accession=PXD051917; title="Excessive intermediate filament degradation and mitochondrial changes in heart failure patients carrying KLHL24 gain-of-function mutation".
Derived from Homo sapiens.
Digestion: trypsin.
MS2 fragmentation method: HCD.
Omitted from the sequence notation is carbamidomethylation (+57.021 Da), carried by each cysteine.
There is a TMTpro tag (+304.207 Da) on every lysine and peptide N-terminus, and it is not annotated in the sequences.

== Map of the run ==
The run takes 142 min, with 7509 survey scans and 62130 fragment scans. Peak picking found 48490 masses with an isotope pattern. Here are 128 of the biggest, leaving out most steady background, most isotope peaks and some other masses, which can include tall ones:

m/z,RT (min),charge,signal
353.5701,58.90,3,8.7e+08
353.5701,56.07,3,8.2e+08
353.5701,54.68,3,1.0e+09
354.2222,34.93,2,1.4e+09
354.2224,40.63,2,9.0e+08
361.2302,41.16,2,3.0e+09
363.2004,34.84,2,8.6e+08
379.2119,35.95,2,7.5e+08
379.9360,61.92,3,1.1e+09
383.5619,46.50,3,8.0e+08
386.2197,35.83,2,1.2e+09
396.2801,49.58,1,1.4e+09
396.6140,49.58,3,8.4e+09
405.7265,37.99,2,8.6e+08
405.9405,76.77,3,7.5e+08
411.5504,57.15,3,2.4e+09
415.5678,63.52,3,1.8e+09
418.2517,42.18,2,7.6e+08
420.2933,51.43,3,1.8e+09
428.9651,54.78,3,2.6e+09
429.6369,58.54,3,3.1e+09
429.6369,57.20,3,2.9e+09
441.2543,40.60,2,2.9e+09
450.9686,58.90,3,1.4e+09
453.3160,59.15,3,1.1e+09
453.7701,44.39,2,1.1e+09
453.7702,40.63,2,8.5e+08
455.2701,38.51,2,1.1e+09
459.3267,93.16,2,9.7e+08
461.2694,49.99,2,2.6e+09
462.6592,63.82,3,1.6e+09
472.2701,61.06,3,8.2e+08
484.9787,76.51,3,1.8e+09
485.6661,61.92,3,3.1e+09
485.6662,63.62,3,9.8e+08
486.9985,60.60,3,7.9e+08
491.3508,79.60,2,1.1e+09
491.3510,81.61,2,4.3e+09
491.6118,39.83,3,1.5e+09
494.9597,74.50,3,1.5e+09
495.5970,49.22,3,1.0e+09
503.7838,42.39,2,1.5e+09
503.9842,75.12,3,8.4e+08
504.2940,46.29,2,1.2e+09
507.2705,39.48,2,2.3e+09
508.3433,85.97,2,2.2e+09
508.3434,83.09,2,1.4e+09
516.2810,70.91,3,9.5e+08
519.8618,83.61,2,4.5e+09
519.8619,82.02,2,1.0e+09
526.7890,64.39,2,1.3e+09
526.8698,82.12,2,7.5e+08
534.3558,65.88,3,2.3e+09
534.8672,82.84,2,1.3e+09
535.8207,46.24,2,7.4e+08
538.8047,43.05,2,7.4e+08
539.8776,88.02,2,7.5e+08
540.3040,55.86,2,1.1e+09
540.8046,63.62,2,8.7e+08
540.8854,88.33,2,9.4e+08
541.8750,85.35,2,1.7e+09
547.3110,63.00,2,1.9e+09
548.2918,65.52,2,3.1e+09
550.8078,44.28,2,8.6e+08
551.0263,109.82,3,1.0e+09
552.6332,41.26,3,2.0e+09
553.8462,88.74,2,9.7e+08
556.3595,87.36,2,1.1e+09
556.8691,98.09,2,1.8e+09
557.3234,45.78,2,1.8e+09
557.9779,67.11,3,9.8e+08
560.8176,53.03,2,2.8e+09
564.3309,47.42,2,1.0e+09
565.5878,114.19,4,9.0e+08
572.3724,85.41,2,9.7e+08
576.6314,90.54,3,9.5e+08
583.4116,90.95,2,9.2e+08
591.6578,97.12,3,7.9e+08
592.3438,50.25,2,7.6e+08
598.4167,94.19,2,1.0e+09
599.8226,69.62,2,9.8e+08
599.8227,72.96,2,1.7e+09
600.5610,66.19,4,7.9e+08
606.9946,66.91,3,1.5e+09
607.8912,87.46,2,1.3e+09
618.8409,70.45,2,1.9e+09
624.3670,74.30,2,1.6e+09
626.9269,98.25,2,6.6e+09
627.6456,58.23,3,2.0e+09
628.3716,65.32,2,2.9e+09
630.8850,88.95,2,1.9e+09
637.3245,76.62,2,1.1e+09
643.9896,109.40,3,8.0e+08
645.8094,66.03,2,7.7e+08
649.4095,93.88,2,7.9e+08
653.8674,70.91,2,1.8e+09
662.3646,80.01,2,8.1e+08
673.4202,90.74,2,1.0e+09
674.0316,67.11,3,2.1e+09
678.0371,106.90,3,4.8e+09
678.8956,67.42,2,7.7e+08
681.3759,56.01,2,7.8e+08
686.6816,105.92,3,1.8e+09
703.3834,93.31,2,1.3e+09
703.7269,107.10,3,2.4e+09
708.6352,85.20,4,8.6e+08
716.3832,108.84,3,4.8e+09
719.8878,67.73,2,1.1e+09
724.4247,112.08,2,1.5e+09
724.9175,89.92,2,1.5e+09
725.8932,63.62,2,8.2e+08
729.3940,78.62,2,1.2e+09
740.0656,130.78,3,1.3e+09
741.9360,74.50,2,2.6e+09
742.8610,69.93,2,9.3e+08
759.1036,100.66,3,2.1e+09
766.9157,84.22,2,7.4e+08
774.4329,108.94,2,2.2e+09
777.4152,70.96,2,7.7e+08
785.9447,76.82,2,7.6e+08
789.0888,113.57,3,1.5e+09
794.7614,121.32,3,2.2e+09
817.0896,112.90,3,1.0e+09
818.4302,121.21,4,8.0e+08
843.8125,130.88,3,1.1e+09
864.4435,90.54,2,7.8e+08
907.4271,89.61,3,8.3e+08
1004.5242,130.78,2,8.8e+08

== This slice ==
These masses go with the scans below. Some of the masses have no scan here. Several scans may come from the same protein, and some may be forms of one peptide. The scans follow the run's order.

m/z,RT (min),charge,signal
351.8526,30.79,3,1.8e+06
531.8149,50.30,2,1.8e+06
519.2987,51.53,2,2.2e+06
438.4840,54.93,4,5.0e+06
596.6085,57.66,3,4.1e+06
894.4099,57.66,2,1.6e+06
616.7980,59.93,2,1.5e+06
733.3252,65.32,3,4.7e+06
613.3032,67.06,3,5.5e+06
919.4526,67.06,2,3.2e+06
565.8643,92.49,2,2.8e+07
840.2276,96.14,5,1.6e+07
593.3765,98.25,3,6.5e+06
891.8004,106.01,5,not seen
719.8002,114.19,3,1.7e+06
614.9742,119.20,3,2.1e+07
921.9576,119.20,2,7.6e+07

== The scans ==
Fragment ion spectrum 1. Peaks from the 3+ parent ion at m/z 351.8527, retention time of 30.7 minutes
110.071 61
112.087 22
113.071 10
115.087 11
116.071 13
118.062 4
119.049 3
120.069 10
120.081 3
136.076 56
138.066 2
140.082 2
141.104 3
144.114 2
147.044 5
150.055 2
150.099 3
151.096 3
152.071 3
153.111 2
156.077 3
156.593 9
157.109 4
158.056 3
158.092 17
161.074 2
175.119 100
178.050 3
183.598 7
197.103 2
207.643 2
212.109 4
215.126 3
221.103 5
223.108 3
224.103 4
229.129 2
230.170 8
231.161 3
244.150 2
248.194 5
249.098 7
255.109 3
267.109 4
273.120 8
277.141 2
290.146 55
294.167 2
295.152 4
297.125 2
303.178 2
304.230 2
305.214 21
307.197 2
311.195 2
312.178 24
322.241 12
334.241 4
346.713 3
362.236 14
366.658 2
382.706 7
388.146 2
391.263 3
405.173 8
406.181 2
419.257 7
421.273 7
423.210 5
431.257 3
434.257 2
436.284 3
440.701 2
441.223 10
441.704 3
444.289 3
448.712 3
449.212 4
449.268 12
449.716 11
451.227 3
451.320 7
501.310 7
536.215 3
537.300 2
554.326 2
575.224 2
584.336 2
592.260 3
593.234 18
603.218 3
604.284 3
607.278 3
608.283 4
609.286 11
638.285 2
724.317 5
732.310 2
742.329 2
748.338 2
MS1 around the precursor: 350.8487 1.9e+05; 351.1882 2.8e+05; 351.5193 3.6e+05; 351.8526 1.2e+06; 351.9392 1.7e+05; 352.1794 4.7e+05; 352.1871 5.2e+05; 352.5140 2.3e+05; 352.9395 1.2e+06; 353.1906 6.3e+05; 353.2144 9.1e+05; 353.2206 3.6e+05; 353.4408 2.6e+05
Fragment assignments: no assignments
Top candidate: unassigned

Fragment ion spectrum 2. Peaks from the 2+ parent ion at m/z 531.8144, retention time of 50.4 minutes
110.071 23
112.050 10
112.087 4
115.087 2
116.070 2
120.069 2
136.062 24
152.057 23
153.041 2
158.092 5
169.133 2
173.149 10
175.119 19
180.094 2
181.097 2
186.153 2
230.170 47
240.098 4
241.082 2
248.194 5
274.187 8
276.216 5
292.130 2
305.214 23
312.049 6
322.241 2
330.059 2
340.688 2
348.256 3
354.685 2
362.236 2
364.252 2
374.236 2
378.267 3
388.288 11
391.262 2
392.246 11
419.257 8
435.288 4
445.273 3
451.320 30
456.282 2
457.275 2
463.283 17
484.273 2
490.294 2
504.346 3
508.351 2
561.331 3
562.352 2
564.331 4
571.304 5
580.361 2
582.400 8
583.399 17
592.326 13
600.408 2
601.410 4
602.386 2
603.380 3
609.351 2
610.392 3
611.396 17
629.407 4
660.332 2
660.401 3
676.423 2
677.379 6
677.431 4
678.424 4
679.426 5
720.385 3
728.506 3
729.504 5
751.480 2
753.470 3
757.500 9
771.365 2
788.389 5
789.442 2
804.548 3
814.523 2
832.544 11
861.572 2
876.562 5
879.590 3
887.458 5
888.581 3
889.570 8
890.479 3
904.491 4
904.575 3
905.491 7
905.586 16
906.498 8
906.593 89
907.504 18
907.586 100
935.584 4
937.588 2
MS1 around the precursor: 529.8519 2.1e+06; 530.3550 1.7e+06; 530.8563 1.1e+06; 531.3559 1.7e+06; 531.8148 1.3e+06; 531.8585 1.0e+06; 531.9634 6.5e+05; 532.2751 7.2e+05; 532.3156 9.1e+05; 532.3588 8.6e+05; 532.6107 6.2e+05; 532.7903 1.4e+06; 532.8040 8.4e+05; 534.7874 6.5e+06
Fragment assignments:
mz,ion
112.087,imm(R-17)
158.092,y1-17
175.119,y1
274.187,y2
305.214,cleaved tag
362.236,b1
490.294,b2
561.331,b3
660.401,b4
789.442,b5
Top candidate: GQAVEVR, probability 0.90
Source protein: Mediator of RNA polymerase II transcription subunit 12 (MED12, Q93074)

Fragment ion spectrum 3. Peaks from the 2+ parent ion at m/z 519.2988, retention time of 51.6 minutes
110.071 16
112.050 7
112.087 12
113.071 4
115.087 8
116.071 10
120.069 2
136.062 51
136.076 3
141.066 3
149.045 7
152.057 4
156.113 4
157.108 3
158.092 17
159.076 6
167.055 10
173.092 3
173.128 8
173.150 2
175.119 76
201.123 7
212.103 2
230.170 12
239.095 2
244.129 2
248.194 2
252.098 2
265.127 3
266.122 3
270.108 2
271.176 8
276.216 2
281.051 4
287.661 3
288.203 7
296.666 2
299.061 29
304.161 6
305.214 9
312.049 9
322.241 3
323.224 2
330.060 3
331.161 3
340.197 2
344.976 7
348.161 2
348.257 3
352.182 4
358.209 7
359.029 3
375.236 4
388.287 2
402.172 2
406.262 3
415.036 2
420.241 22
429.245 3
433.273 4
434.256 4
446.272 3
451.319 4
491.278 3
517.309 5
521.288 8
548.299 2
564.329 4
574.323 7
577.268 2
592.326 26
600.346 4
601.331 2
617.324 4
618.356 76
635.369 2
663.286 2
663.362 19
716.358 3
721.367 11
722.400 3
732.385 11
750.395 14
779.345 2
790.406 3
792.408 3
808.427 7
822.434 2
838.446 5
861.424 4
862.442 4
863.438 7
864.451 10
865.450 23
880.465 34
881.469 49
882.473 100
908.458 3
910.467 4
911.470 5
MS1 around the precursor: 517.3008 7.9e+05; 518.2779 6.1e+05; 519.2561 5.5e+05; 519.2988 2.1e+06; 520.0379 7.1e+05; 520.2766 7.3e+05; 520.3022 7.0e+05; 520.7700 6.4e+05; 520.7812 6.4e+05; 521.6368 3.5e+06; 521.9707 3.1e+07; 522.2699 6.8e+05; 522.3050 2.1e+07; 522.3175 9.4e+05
Fragment assignments:
mz,ion
112.087,imm(R-17)
157.108,y1-18
158.092,y1-17
175.119,y1
244.129,TAA internal
271.176,y2-17
288.203,y2
305.214,cleaved tag
331.161,TAAS internal
358.209,y3-17
375.236,y3
420.241,b1
429.245,y4-17
446.272,y4
517.309,y5
521.288,b2
564.329,a3
592.326,b3
600.346,y6-18
601.331,y6-17
618.356,y6
635.369,a4
663.362,b4
722.400,a5
732.385,b5-18
750.395,b5
Top candidate: DTAASLR, probability 0.99
Source protein: Nucleolar protein 6 (NOL6, Q9H6R4)

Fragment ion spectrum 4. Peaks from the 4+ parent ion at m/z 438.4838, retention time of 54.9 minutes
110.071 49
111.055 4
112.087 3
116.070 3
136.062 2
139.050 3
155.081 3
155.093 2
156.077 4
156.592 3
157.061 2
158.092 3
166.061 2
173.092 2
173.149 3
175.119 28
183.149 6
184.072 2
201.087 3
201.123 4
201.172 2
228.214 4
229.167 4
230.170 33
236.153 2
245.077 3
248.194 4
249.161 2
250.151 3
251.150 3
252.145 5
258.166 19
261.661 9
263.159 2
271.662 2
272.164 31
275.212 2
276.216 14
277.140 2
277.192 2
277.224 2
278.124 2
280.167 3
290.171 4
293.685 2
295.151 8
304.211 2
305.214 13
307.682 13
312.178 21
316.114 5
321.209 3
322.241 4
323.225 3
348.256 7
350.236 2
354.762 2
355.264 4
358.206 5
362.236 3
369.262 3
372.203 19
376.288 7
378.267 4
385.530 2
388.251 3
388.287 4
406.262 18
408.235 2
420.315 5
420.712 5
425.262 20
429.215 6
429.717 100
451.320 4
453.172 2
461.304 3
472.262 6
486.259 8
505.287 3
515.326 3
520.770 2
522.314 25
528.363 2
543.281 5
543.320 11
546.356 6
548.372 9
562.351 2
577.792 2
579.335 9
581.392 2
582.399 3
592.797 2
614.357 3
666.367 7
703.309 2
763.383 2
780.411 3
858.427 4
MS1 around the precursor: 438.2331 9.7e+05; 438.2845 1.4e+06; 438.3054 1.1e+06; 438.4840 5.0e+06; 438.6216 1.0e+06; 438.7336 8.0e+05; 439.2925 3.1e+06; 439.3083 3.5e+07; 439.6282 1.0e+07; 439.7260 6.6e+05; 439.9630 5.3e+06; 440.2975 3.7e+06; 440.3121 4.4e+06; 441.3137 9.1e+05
Fragment assignments:
mz,ion
110.071,imm(H)
112.087,imm(R-17)
155.081,GP internal
156.592,y2^2+
158.092,y1-17
173.092,AE-28 internal
175.119,y1
201.087,AE internal
245.077,ED internal
251.150,LH internal
261.661,y4^2+
263.159,b2-18^2+
272.164,b2^2+
290.171,y5^2+
295.151,y2-17
305.214,cleaved tag
307.682,b3^2+
312.178,y2
316.114,AED internal
372.203,b4^2+
378.267,a1
406.262,b1
408.235,y3-17
420.712,b5-18^2+
425.262,y3
429.717,b5^2+
453.172,HAED internal
486.259,b6^2+
505.287,y4-17
515.326,a2
522.314,y4
543.281,b7^2+
543.320,b2
577.792,b8-18^2+
579.335,y5
614.357,b3
666.367,y6
763.383,y7-17
780.411,y7
858.427,b5
Top candidate: THAEDLNSGPLHR, probability 0.99
Source protein: Tyrosine-protein kinase Fer (FER, P16591)

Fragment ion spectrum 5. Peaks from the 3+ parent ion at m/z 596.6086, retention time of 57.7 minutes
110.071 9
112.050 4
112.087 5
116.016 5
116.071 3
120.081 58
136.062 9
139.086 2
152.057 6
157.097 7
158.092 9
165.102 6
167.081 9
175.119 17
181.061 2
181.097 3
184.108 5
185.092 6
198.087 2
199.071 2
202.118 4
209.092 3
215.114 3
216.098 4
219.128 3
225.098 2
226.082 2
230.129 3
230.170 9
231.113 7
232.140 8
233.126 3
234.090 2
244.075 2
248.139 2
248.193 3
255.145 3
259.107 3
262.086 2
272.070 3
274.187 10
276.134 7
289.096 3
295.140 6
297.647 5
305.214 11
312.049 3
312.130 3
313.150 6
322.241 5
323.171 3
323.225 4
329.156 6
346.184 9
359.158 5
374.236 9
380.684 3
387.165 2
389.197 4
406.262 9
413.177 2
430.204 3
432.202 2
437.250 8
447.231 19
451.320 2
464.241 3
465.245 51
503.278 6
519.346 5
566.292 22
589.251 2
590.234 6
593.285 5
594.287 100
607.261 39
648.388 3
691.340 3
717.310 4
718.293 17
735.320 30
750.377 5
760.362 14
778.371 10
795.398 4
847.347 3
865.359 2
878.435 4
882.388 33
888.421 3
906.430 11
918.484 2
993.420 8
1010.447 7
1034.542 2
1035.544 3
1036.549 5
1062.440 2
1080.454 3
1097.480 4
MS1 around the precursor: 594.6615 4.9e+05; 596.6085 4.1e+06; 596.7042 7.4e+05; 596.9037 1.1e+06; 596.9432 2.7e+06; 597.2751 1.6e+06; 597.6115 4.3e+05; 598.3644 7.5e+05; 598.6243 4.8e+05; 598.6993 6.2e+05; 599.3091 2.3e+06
Fragment assignments:
mz,ion
112.087,imm(R-17)
120.081,imm(F)
157.097,PS-28 internal
158.092,y1-17
167.081,PS-18 internal
175.119,y1
185.092,PS internal
198.087,SQ-18 internal
215.114,y2-17
216.098,SQ internal
232.140,y2
234.090,CT-28 internal
244.075,CT-18 internal
248.139,QF-28 internal
262.086,CT internal
276.134,QF internal
289.096,QC internal
295.140,PSQ-18 internal
305.214,cleaved tag
313.150,PSQ internal
329.156,y3-17
346.184,y3
359.158,y6-18^2+
430.204,y4-17
437.250,a1
447.231,y4
465.245,b1
566.292,a2
589.251,y5-18
590.234,y5-17
594.287,b2
607.261,y5
691.340,b3
717.310,y6-18
718.293,y6-17
735.320,y6
750.377,a4
760.362,b4-18
778.371,b4
865.359,y7-17
878.435,a5
882.388,y7
888.421,b5-18
906.430,b5
993.420,y8-17
1010.447,y8
1080.454,y9-17
1097.480,y9
Top candidate: CEPSQFQCTNGR, probability 0.99
Source protein: Very low-density lipoprotein receptor (VLDLR, P98155)

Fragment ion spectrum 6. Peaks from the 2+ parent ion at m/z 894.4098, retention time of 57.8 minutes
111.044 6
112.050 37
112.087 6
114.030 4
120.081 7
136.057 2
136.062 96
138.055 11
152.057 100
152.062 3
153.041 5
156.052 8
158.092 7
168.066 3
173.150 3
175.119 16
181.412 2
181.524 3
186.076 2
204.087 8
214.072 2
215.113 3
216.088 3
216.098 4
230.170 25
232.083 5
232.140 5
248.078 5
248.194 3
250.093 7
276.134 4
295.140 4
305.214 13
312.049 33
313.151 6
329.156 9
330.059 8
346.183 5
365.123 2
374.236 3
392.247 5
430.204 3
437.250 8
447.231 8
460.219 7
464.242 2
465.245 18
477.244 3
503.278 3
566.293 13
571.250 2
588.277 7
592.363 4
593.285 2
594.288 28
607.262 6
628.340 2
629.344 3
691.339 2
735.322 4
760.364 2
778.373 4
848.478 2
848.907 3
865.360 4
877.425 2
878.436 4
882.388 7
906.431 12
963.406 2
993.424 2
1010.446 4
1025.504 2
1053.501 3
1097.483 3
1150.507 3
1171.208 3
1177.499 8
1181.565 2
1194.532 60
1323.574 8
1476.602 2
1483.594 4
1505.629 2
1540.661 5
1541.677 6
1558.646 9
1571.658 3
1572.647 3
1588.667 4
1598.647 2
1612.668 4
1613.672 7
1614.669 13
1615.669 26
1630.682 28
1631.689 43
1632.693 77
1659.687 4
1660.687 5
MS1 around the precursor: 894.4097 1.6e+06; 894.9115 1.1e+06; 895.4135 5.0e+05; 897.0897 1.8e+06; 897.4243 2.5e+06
Same neutral mass as scan 5, in a different charge state and at about the same time. Shared peaks include that scan's y2, y3, y4, y5, y6, y7, y8 and y9.
Fragment assignments:
mz,ion
112.087,imm(R-17)
120.081,imm(F)
158.092,y1-17
175.119,y1
215.113,y2-17
232.140,y2
295.140,PSQ-18 internal
305.214,cleaved tag
313.151,PSQ internal
329.156,y3-17
346.183,y3
430.204,y4-17
437.250,a1
447.231,y4
460.219,PSQF internal
465.245,b1
566.293,a2
588.277,PSQFQ internal
594.288,b2
607.262,y5
691.339,b3
735.322,y6
760.364,b4-18
778.373,b4
865.360,y7-17
878.436,a5
882.388,y7
906.431,b5
993.424,y8-17
1010.446,y8
1025.504,a6
1053.501,b6
1097.483,y9
1177.499,y10-17
1181.565,b7
1194.532,y10
1323.574,y11
Top candidate: CEPSQFQCTNGR, probability 0.99
Source protein: Very low-density lipoprotein receptor (VLDLR, P98155)

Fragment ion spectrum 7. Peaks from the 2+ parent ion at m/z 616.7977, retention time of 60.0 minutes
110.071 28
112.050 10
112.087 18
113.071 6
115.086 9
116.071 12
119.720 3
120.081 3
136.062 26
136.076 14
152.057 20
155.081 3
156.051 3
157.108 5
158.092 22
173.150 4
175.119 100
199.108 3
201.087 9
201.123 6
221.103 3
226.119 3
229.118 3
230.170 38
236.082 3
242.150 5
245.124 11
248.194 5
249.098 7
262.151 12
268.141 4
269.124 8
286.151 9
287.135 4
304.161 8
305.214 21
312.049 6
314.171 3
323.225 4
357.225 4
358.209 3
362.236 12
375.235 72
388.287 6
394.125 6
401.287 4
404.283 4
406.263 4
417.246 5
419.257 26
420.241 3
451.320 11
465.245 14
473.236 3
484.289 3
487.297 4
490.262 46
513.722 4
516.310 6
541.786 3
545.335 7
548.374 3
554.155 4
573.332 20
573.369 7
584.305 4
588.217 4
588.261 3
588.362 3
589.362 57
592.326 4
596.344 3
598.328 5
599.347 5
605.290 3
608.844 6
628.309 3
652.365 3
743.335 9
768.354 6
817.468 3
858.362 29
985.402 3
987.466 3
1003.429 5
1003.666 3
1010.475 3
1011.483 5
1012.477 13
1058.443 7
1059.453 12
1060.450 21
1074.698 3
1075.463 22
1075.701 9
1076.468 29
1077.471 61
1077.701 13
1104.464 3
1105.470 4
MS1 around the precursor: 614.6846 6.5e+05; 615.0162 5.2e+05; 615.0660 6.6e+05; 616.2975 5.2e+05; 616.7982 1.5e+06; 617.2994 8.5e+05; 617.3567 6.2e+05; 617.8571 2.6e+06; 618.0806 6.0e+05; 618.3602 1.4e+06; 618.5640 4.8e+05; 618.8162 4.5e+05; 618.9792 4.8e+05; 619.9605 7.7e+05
Fragment assignments:
mz,ion
112.087,imm(R-17)
136.076,imm(Y)
157.108,y1-18
158.092,y1-17
175.119,y1
245.124,y2-17
262.151,y2
305.214,cleaved tag
357.225,y3-18
358.209,y3-17
375.235,y3
394.125,YDD internal
465.245,b1
473.236,y4-17
490.262,y4
588.261,y5-17
605.290,y5
628.309,b2
743.335,b3
768.354,y6
858.362,b4
Top candidate: CYDDLSR, probability 0.99
Source protein: Nucleolar protein 6 (NOL6, Q9H6R4)

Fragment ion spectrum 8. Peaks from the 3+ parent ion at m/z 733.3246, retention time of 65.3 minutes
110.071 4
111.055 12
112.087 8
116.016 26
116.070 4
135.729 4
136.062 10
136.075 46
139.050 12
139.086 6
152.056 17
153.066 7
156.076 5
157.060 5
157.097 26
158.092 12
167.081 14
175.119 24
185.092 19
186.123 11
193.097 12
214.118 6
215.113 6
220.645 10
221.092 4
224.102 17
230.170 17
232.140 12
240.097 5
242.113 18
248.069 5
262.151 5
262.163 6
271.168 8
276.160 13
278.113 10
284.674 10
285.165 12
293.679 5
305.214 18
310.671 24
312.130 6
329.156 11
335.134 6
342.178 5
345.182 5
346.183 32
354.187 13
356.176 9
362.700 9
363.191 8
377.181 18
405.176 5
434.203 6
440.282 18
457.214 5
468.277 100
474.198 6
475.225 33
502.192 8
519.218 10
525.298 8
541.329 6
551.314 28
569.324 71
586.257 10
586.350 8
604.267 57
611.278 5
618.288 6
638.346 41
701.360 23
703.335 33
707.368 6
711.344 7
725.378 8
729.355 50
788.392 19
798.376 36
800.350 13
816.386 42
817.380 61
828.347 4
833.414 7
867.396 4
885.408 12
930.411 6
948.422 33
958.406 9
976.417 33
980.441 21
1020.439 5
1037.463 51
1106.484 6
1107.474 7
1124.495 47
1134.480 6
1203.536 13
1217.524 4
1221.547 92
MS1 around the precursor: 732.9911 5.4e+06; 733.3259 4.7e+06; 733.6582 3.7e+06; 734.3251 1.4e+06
Fragment assignments:
mz,ion
112.087,imm(R-17)
136.075,imm(Y)
157.097,PS-28 internal
158.092,y1-17
167.081,PS-18 internal
175.119,y1
185.092,PS internal
186.123,NV-28 internal
193.097,GY-28 internal
214.118,NV internal
215.113,y2-17
221.092,GY internal
224.102,PSG-18 internal
232.140,y2
242.113,PSG internal
248.069,CS internal
278.113,YN internal
305.214,cleaved tag
329.156,y3-17
335.134,GYN internal
346.183,y3
377.181,YNV internal
405.176,PSGY internal
434.203,GYNV internal
440.282,a1
457.214,y4-18
468.277,b1
475.225,y4
519.218,PSGYN internal
541.329,a2
551.314,b2-18
569.324,b2
586.257,y5-18
604.267,y5
611.278,y11^2+
618.288,PSGYNV internal
701.360,a3
703.335,y6
711.344,b3-18
729.355,b3
788.392,a4
798.376,b4-18
800.350,y7-17
816.386,b4
817.380,y7
948.422,a5
958.406,b5-18
976.417,b5
980.441,y8
1020.439,y9-17
1037.463,y9
1106.484,y10-18
1107.474,y10-17
1124.495,y10
1203.536,y11-18
1217.524,b8
1221.547,y11
Top candidate: YTCSCPSGYNVEENGR selected as M+1, probability 0.99
Source protein: Very low-density lipoprotein receptor (VLDLR, P98155)

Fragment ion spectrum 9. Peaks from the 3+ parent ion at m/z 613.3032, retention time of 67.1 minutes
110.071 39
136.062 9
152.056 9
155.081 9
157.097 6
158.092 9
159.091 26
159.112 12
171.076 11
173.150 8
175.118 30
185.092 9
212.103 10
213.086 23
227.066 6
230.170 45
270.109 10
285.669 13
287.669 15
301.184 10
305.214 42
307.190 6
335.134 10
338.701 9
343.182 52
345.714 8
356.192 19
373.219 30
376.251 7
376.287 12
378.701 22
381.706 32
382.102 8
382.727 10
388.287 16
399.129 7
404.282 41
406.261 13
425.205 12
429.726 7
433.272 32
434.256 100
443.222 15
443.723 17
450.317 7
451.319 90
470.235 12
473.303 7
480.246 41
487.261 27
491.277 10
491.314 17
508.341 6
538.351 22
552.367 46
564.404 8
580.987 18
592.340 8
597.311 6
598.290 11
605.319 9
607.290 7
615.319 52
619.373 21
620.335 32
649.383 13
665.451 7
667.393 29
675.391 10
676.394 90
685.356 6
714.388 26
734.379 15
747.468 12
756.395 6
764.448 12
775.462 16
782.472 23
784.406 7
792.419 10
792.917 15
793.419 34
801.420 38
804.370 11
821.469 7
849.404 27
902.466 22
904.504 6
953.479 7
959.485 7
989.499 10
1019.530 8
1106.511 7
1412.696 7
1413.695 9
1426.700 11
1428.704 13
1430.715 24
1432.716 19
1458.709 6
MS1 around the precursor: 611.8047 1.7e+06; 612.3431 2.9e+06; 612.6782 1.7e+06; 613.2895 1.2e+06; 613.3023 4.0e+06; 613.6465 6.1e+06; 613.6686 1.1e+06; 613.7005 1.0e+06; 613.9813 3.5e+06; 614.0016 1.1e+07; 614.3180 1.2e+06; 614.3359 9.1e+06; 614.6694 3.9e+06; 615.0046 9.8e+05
Fragment assignments:
mz,ion
158.092,y1-17
159.091,imm(W)
175.118,y1
305.214,cleaved tag
356.192,y3-17
373.219,y3
406.261,a1
434.256,b1
443.222,y8-17^2+
470.235,y4-17
487.261,y4
592.340,a2
597.311,y5-18
598.290,y5-17
615.319,y5
620.335,b2
714.388,y6
734.379,b3
801.420,y7
849.404,b4
902.466,y8
989.499,y9
1106.511,b7-18
Top candidate: EWNDSTSVQNPTR, probability 0.99
Source protein: Deoxynucleoside triphosphate triphosphohydrolase SAMHD1 (SAMHD1, Q9Y3Z3)

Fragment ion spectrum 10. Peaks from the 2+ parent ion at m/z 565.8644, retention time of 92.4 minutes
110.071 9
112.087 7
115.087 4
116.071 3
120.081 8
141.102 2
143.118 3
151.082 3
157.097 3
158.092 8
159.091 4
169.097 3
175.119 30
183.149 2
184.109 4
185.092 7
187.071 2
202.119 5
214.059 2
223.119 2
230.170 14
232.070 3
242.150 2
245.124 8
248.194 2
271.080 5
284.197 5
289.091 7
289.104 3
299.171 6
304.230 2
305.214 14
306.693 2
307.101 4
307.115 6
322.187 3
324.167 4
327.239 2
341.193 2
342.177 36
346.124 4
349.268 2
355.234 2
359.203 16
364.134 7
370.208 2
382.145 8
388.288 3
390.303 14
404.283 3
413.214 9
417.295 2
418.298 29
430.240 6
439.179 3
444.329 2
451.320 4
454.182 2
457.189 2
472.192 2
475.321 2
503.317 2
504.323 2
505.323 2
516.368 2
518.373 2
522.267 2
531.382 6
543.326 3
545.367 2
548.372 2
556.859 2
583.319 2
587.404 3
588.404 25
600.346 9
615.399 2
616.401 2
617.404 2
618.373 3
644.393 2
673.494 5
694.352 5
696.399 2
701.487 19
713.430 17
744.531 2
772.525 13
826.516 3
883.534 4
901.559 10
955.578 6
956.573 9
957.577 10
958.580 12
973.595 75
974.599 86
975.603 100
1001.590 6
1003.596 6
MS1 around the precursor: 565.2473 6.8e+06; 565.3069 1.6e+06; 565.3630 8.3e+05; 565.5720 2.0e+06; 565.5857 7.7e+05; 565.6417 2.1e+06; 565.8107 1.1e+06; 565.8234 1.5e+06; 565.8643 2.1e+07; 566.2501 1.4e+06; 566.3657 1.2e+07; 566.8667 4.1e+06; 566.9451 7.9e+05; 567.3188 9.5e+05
Fragment assignments:
mz,ion
112.087,imm(R-17)
158.092,y1-17
175.119,y1
242.150,GLA internal
245.124,y2-17
284.197,LGL internal
305.214,cleaved tag
341.193,y3-18
342.177,y3-17
355.234,LGLA internal
359.203,y3
390.303,a1
413.214,y4-17
418.298,b1
430.240,y4
531.382,b2
543.326,y5
556.859,precursor-18^2+
583.319,y6-17
588.404,b3
600.346,y6
673.494,a4
696.399,y7-17
701.487,b4
713.430,y7
744.531,a5
772.525,b5
Top candidate: ILGLAPSR, probability 0.99
Source protein: Calcium load-activated calcium channel (TMCO1, Q9UM00)

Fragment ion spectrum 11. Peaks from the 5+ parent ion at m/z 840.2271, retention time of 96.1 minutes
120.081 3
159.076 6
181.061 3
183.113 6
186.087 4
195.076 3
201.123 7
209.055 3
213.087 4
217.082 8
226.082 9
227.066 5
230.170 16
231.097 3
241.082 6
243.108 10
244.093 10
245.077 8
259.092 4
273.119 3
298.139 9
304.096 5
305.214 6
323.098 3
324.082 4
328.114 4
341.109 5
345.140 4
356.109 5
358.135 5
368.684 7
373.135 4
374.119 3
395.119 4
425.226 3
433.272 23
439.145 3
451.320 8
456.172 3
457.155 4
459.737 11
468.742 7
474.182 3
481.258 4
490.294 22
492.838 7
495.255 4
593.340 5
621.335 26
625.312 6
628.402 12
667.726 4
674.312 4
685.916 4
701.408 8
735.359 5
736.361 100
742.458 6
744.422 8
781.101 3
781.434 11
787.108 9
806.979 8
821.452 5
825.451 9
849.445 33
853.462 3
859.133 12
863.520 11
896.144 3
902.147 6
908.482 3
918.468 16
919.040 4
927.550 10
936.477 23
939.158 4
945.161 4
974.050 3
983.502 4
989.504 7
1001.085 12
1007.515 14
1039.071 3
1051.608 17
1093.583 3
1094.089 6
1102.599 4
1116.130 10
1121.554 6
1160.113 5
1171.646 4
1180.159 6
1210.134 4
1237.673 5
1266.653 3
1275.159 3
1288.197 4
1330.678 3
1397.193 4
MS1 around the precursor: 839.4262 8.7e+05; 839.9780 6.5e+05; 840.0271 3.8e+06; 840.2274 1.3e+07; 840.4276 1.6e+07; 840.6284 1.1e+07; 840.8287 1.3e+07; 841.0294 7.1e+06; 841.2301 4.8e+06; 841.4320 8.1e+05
Fragment assignments:
mz,ion
120.081,imm(F)
159.076,SA internal
183.113,LS-18 internal
186.087,AN internal
201.123,LS internal
213.087,ET-18 internal
217.082,TD internal
227.066,DE-18 internal
231.097,ET internal
241.082,EE-18 internal
243.108,NQ internal
244.093,QD internal
245.077,DE internal
259.092,EE internal
273.119,SAN internal
304.096,GMD internal
305.214,cleaved tag
345.140,TDQ internal
356.109,DEE-18 internal
358.135,NQD internal
373.135,QDE internal
374.119,DEE internal
433.272,b1
451.320,y1
474.182,ETDQ internal
490.294,b2
492.838,y3^2+
593.340,a3
621.335,b3
628.402,y5^2+
667.726,y11^3+
685.916,y6^2+
701.408,y12^3+
736.361,b4
742.458,y7^2+
744.422,y13^3+
787.108,y14^3+
806.979,y8^2+
821.452,a5
825.451,y15^3+
849.445,b5
859.133,y16^3+
863.520,y9^2+
902.147,y17^3+
908.482,a6
918.468,b6-18
919.040,y10-17^2+
927.550,y10^2+
936.477,b6
945.161,y18^3+
983.502,y19^3+
989.504,b7-18
1001.085,y11^2+
1007.515,b7
1051.608,y12^2+
1116.130,y13^2+
1121.554,b8
1171.646,y14-17^2+
1180.159,y14^2+
1237.673,y15^2+
1288.197,y16^2+
Top candidate: QGMDLSANQDEETDQETFQLEIDRDTKK, probability 0.99
Source protein: Fascin (FSCN1, Q16658)

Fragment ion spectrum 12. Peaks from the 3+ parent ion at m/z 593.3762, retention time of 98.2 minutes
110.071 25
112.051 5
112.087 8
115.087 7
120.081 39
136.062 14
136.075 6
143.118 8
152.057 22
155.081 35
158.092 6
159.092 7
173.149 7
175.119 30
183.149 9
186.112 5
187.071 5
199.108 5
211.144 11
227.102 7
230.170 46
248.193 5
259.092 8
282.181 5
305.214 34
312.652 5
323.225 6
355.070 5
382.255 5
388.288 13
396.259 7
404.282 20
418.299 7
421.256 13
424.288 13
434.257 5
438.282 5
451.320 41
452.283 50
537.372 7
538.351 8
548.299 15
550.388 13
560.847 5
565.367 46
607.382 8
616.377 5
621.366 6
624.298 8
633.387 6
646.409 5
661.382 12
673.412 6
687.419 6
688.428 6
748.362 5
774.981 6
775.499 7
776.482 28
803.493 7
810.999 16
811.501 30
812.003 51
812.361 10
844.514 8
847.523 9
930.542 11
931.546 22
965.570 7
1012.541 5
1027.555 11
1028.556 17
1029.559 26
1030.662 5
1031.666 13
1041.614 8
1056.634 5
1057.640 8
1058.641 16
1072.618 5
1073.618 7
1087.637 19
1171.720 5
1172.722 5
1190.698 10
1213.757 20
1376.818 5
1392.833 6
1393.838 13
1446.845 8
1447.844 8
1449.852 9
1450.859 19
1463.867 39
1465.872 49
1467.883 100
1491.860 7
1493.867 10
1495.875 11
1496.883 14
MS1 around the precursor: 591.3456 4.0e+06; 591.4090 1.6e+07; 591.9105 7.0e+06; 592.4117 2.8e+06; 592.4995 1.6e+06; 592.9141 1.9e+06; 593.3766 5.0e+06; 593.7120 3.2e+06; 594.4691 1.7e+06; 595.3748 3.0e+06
Fragment assignments:
mz,ion
112.087,imm(R-17)
120.081,imm(F)
305.214,cleaved tag
424.288,a1
451.320,y1
452.283,b1
537.372,a2
550.388,y2
565.367,b2
607.382,y8^2+
775.499,b4
776.482,y4
1213.757,y8
Top candidate: FIPLARPEVK, probability 0.99
Source protein: Deoxynucleoside triphosphate triphosphohydrolase SAMHD1 (SAMHD1, Q9Y3Z3)

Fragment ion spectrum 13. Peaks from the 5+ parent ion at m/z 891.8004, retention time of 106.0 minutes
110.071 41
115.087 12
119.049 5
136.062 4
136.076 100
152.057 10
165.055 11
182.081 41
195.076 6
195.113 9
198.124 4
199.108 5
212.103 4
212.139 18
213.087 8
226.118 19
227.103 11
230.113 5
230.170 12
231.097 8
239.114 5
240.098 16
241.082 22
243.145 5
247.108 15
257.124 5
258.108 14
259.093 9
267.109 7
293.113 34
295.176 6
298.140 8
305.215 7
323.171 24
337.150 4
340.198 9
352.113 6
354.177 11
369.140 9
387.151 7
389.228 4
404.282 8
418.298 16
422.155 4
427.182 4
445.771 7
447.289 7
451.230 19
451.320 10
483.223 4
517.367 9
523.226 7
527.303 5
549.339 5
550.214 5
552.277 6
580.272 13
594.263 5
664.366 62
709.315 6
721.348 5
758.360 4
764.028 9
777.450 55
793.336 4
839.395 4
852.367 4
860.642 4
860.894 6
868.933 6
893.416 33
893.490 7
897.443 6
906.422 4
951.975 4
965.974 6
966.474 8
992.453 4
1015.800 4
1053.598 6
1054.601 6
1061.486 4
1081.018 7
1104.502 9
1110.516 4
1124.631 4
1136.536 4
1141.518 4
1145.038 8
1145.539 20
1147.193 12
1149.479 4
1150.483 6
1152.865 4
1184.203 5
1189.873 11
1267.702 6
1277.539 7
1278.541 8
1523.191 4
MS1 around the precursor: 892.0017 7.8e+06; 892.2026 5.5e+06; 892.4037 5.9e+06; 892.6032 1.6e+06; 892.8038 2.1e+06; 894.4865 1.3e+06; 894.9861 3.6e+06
Fragment assignments:
mz,ion
110.071,imm(H)
136.076,imm(Y)
182.081,y1
293.113,y2-18
298.140,PEA internal
305.215,cleaved tag
323.171,QPP internal
354.177,QQP internal
369.140,EEQ-18 internal
387.151,EEQ internal
418.298,b1
422.155,y3-18
427.182,EPEA internal
451.230,QQPP internal
483.223,EQQP internal
523.226,HEQQ internal
549.339,b2
550.214,y4-18
580.272,PPQQE internal
664.366,b3
709.315,PPQQEE internal
777.450,b4
793.336,y6
1053.598,b6
1054.601,b6 isotope
1124.631,b7
1145.038,b17^2+
1145.539,b17^2+ isotope
Top candidate: LMDILYASEEHEGHTEEPEAEEQAHEQQPPQQEEY, probability 0.90
Source protein: Microtubule-associated protein RP/EB family member 2 (MAPRE2, Q15555)

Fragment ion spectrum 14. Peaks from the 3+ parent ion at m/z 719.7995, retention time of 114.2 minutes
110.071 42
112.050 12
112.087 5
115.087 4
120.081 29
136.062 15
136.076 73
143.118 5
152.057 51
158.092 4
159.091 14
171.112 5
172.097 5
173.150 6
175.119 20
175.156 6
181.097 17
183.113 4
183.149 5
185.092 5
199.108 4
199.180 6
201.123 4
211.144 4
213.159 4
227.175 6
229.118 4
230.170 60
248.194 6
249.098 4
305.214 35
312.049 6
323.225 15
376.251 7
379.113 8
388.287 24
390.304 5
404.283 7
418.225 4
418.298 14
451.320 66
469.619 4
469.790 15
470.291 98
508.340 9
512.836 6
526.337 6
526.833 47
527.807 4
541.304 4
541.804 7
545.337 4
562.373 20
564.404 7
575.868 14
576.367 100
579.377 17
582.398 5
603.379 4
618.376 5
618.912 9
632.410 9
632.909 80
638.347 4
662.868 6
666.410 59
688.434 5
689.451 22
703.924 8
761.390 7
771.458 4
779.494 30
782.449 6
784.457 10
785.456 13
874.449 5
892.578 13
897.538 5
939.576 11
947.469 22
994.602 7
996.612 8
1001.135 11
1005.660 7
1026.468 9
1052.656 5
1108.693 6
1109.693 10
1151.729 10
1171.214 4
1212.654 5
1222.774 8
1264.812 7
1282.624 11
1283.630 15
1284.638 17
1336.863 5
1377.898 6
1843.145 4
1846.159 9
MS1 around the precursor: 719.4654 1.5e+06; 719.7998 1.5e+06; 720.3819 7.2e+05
Fragment assignments:
mz,ion
305.214,cleaved tag
451.320,y1
470.291,b3^2+
526.833,b4^2+
576.367,b5^2+
579.377,y2
632.909,b6^2+
666.410,y3
689.451,b7^2+
779.494,y4
892.578,y5
939.576,b3
1005.660,y6
1052.656,b4
1151.729,b5
1264.812,b6
1377.898,b7
Top candidate: KSDIVLLLSQK selected as M+1, probability 0.99
Source protein: Tyrosine-protein kinase Fer (FER, P16591)

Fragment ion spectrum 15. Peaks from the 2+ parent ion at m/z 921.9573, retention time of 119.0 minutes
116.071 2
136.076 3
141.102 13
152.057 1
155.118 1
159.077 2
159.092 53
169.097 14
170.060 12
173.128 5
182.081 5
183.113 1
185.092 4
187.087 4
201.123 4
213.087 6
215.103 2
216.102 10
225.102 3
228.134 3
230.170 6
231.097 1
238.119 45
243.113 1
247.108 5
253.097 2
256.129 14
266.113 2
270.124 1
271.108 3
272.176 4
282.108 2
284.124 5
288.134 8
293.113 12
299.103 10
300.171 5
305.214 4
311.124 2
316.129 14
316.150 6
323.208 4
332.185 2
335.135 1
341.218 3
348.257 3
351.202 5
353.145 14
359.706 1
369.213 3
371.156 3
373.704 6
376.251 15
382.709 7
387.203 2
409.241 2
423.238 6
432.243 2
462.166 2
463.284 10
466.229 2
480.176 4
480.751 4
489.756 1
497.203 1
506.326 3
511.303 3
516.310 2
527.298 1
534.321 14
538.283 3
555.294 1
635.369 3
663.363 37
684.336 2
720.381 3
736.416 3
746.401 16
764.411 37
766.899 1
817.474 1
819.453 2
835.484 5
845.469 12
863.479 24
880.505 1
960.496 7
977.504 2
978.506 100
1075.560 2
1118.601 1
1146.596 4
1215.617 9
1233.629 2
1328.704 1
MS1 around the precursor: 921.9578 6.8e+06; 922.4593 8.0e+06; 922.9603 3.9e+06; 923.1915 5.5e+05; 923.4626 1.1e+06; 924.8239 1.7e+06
Fragment assignments:
mz,ion
136.076,imm(Y)
141.102,PA-28 internal
159.077,SA internal
159.092,imm(W)
169.097,PA internal
173.128,TV-28 internal
182.081,y1
183.113,TV-18 internal
185.092,DP-28 internal
201.123,TV internal
213.087,DP internal
215.103,VD internal
231.097,ET internal
238.119,PAS-18 internal
256.129,PAS internal
272.176,LW-28 internal
284.124,DPA internal
288.134,WE-28 internal
293.113,y2-18
300.171,LW internal
305.214,cleaved tag
311.124,y2
316.129,WE internal
316.150,TVD internal
348.257,a1
369.213,PASL internal
371.156,DPAS internal
376.251,b1
387.203,SLW internal
463.284,b2
497.203,y3
506.326,a3
516.310,b3-18
534.321,b3
555.294,PASLW internal
635.369,a4
663.363,b4
684.336,PASLWE internal
736.416,a5
746.401,b5-18
764.411,b5
835.484,a6
845.469,b6-18
863.479,b6
960.496,b7-18
978.506,b7
1075.560,b8
1118.601,a9
1146.596,b9
1215.617,b10-18
1233.629,b10
1328.704,b11-18
Top candidate: ASAETVDPASLWEY, probability 0.99
Source protein: Fascin (FSCN1, Q16658)

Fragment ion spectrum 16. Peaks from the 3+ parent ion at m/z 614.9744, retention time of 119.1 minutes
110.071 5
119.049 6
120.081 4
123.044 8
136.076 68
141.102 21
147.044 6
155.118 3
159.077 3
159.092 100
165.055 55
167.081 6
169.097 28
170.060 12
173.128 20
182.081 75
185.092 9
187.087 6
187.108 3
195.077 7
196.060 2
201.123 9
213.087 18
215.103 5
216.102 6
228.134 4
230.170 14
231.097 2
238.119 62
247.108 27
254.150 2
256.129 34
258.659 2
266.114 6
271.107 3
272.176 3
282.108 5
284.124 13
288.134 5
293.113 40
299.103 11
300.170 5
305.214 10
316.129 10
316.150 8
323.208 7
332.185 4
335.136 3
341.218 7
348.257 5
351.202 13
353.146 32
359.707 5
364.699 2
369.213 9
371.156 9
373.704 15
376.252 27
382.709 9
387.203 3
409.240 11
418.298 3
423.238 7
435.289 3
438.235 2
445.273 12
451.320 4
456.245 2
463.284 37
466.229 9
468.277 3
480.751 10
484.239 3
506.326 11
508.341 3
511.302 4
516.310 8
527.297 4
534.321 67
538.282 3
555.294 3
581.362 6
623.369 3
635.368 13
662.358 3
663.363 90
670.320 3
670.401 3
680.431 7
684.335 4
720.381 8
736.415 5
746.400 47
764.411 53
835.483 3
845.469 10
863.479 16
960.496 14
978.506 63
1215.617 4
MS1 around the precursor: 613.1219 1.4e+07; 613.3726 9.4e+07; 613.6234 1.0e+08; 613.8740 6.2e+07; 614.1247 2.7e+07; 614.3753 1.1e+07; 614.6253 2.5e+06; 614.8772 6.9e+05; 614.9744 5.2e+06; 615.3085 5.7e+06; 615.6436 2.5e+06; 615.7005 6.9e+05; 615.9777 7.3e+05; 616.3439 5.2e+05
Same neutral mass as scan 15, in a different charge state and at about the same time. The peaks in common include that scan's b1, b2, b3, b4, b5, b6, b7 and y1.
Fragment assignments:
mz,ion
136.076,imm(Y)
141.102,PA-28 internal
159.077,SA internal
159.092,imm(W)
169.097,PA internal
173.128,TV-28 internal
182.081,y1
185.092,DP-28 internal
187.108,VD-28 internal
201.123,TV internal
213.087,DP internal
215.103,VD internal
231.097,ET internal
238.119,PAS-18 internal
256.129,PAS internal
272.176,LW-28 internal
284.124,DPA internal
288.134,WE-28 internal
293.113,y2-18
300.170,LW internal
305.214,cleaved tag
316.129,WE internal
316.150,TVD internal
348.257,a1
369.213,PASL internal
371.156,DPAS internal
376.252,b1
387.203,SLW internal
435.289,a2
445.273,b2-18
463.284,b2
506.326,a3
516.310,b3-18
534.321,b3
555.294,PASLW internal
635.368,a4
663.363,b4
684.335,PASLWE internal
736.415,a5
746.400,b5-18
764.411,b5
835.483,a6
845.469,b6-18
863.479,b6
960.496,b7-18
978.506,b7
1215.617,b10-18
Top candidate: ASAETVDPASLWEY, probability 0.99
Source protein: Fascin (FSCN1, Q16658)

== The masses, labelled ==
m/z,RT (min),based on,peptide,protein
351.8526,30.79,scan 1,unassigned,-
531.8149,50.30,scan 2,GQAVEVR,MED12
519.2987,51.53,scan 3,DTAASLR,NOL6
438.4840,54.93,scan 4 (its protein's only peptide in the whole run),THAEDLNSGPLHR,FER (rests on one peptide)
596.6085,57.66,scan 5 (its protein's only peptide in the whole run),CEPSQFQCTNGR,VLDLR (rests on one peptide)
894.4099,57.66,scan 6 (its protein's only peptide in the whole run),CEPSQFQCTNGR,VLDLR (rests on one peptide)
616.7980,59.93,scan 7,CYDDLSR,NOL6
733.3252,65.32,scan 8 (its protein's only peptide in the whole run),YTCSCPSGYNVEENGR selected as M+1,VLDLR (rests on one peptide)
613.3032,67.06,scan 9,EWNDSTSVQNPTR,SAMHD1
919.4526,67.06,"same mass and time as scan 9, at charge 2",EWNDSTSVQNPTR,SAMHD1
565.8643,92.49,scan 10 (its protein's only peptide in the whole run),ILGLAPSR,TMCO1 (rests on one peptide)
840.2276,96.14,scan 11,QGMDLSANQDEETDQETFQLEIDRDTKK,FSCN1
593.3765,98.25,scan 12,FIPLARPEVK,SAMHD1
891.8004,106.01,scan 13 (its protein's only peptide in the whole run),LMDILYASEEHEGHTEEPEAEEQAHEQQPPQQEEY,MAPRE2 (rests on one peptide)
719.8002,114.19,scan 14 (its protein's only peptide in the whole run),KSDIVLLLSQK selected as M+1,FER (rests on one peptide)
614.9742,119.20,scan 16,ASAETVDPASLWEY,FSCN1
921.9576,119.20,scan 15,ASAETVDPASLWEY,FSCN1

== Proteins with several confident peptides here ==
- Scans 3 and 7: 2 peptides of Nucleolar protein 6 (NOL6, Q9H6R4). These scans cover residues 665-671 and 820-826 of its 1146 residues.
- Scans 4 and 14: 2 peptides of Tyrosine-protein kinase Fer (FER, P16591). These scans cover residues 87-99 and 347-357 of its 822 residues.
- Scans 5, 6 and 8: 2 peptides of Very low-density lipoprotein receptor (VLDLR, P98155). These scans cover residues 33-44 and 732-747 of its 873 residues.
- Scans 9 and 12: 2 peptides of Deoxynucleoside triphosphate triphosphohydrolase SAMHD1 (SAMHD1, Q9Y3Z3). These scans cover residues 221-230 and 597-609 of its 626 residues.
- Scans 11, 15 and 16: 2 peptides of Fascin (FSCN1, Q16658). These scans cover residues 277-304 and 480-493 of its 493 residues.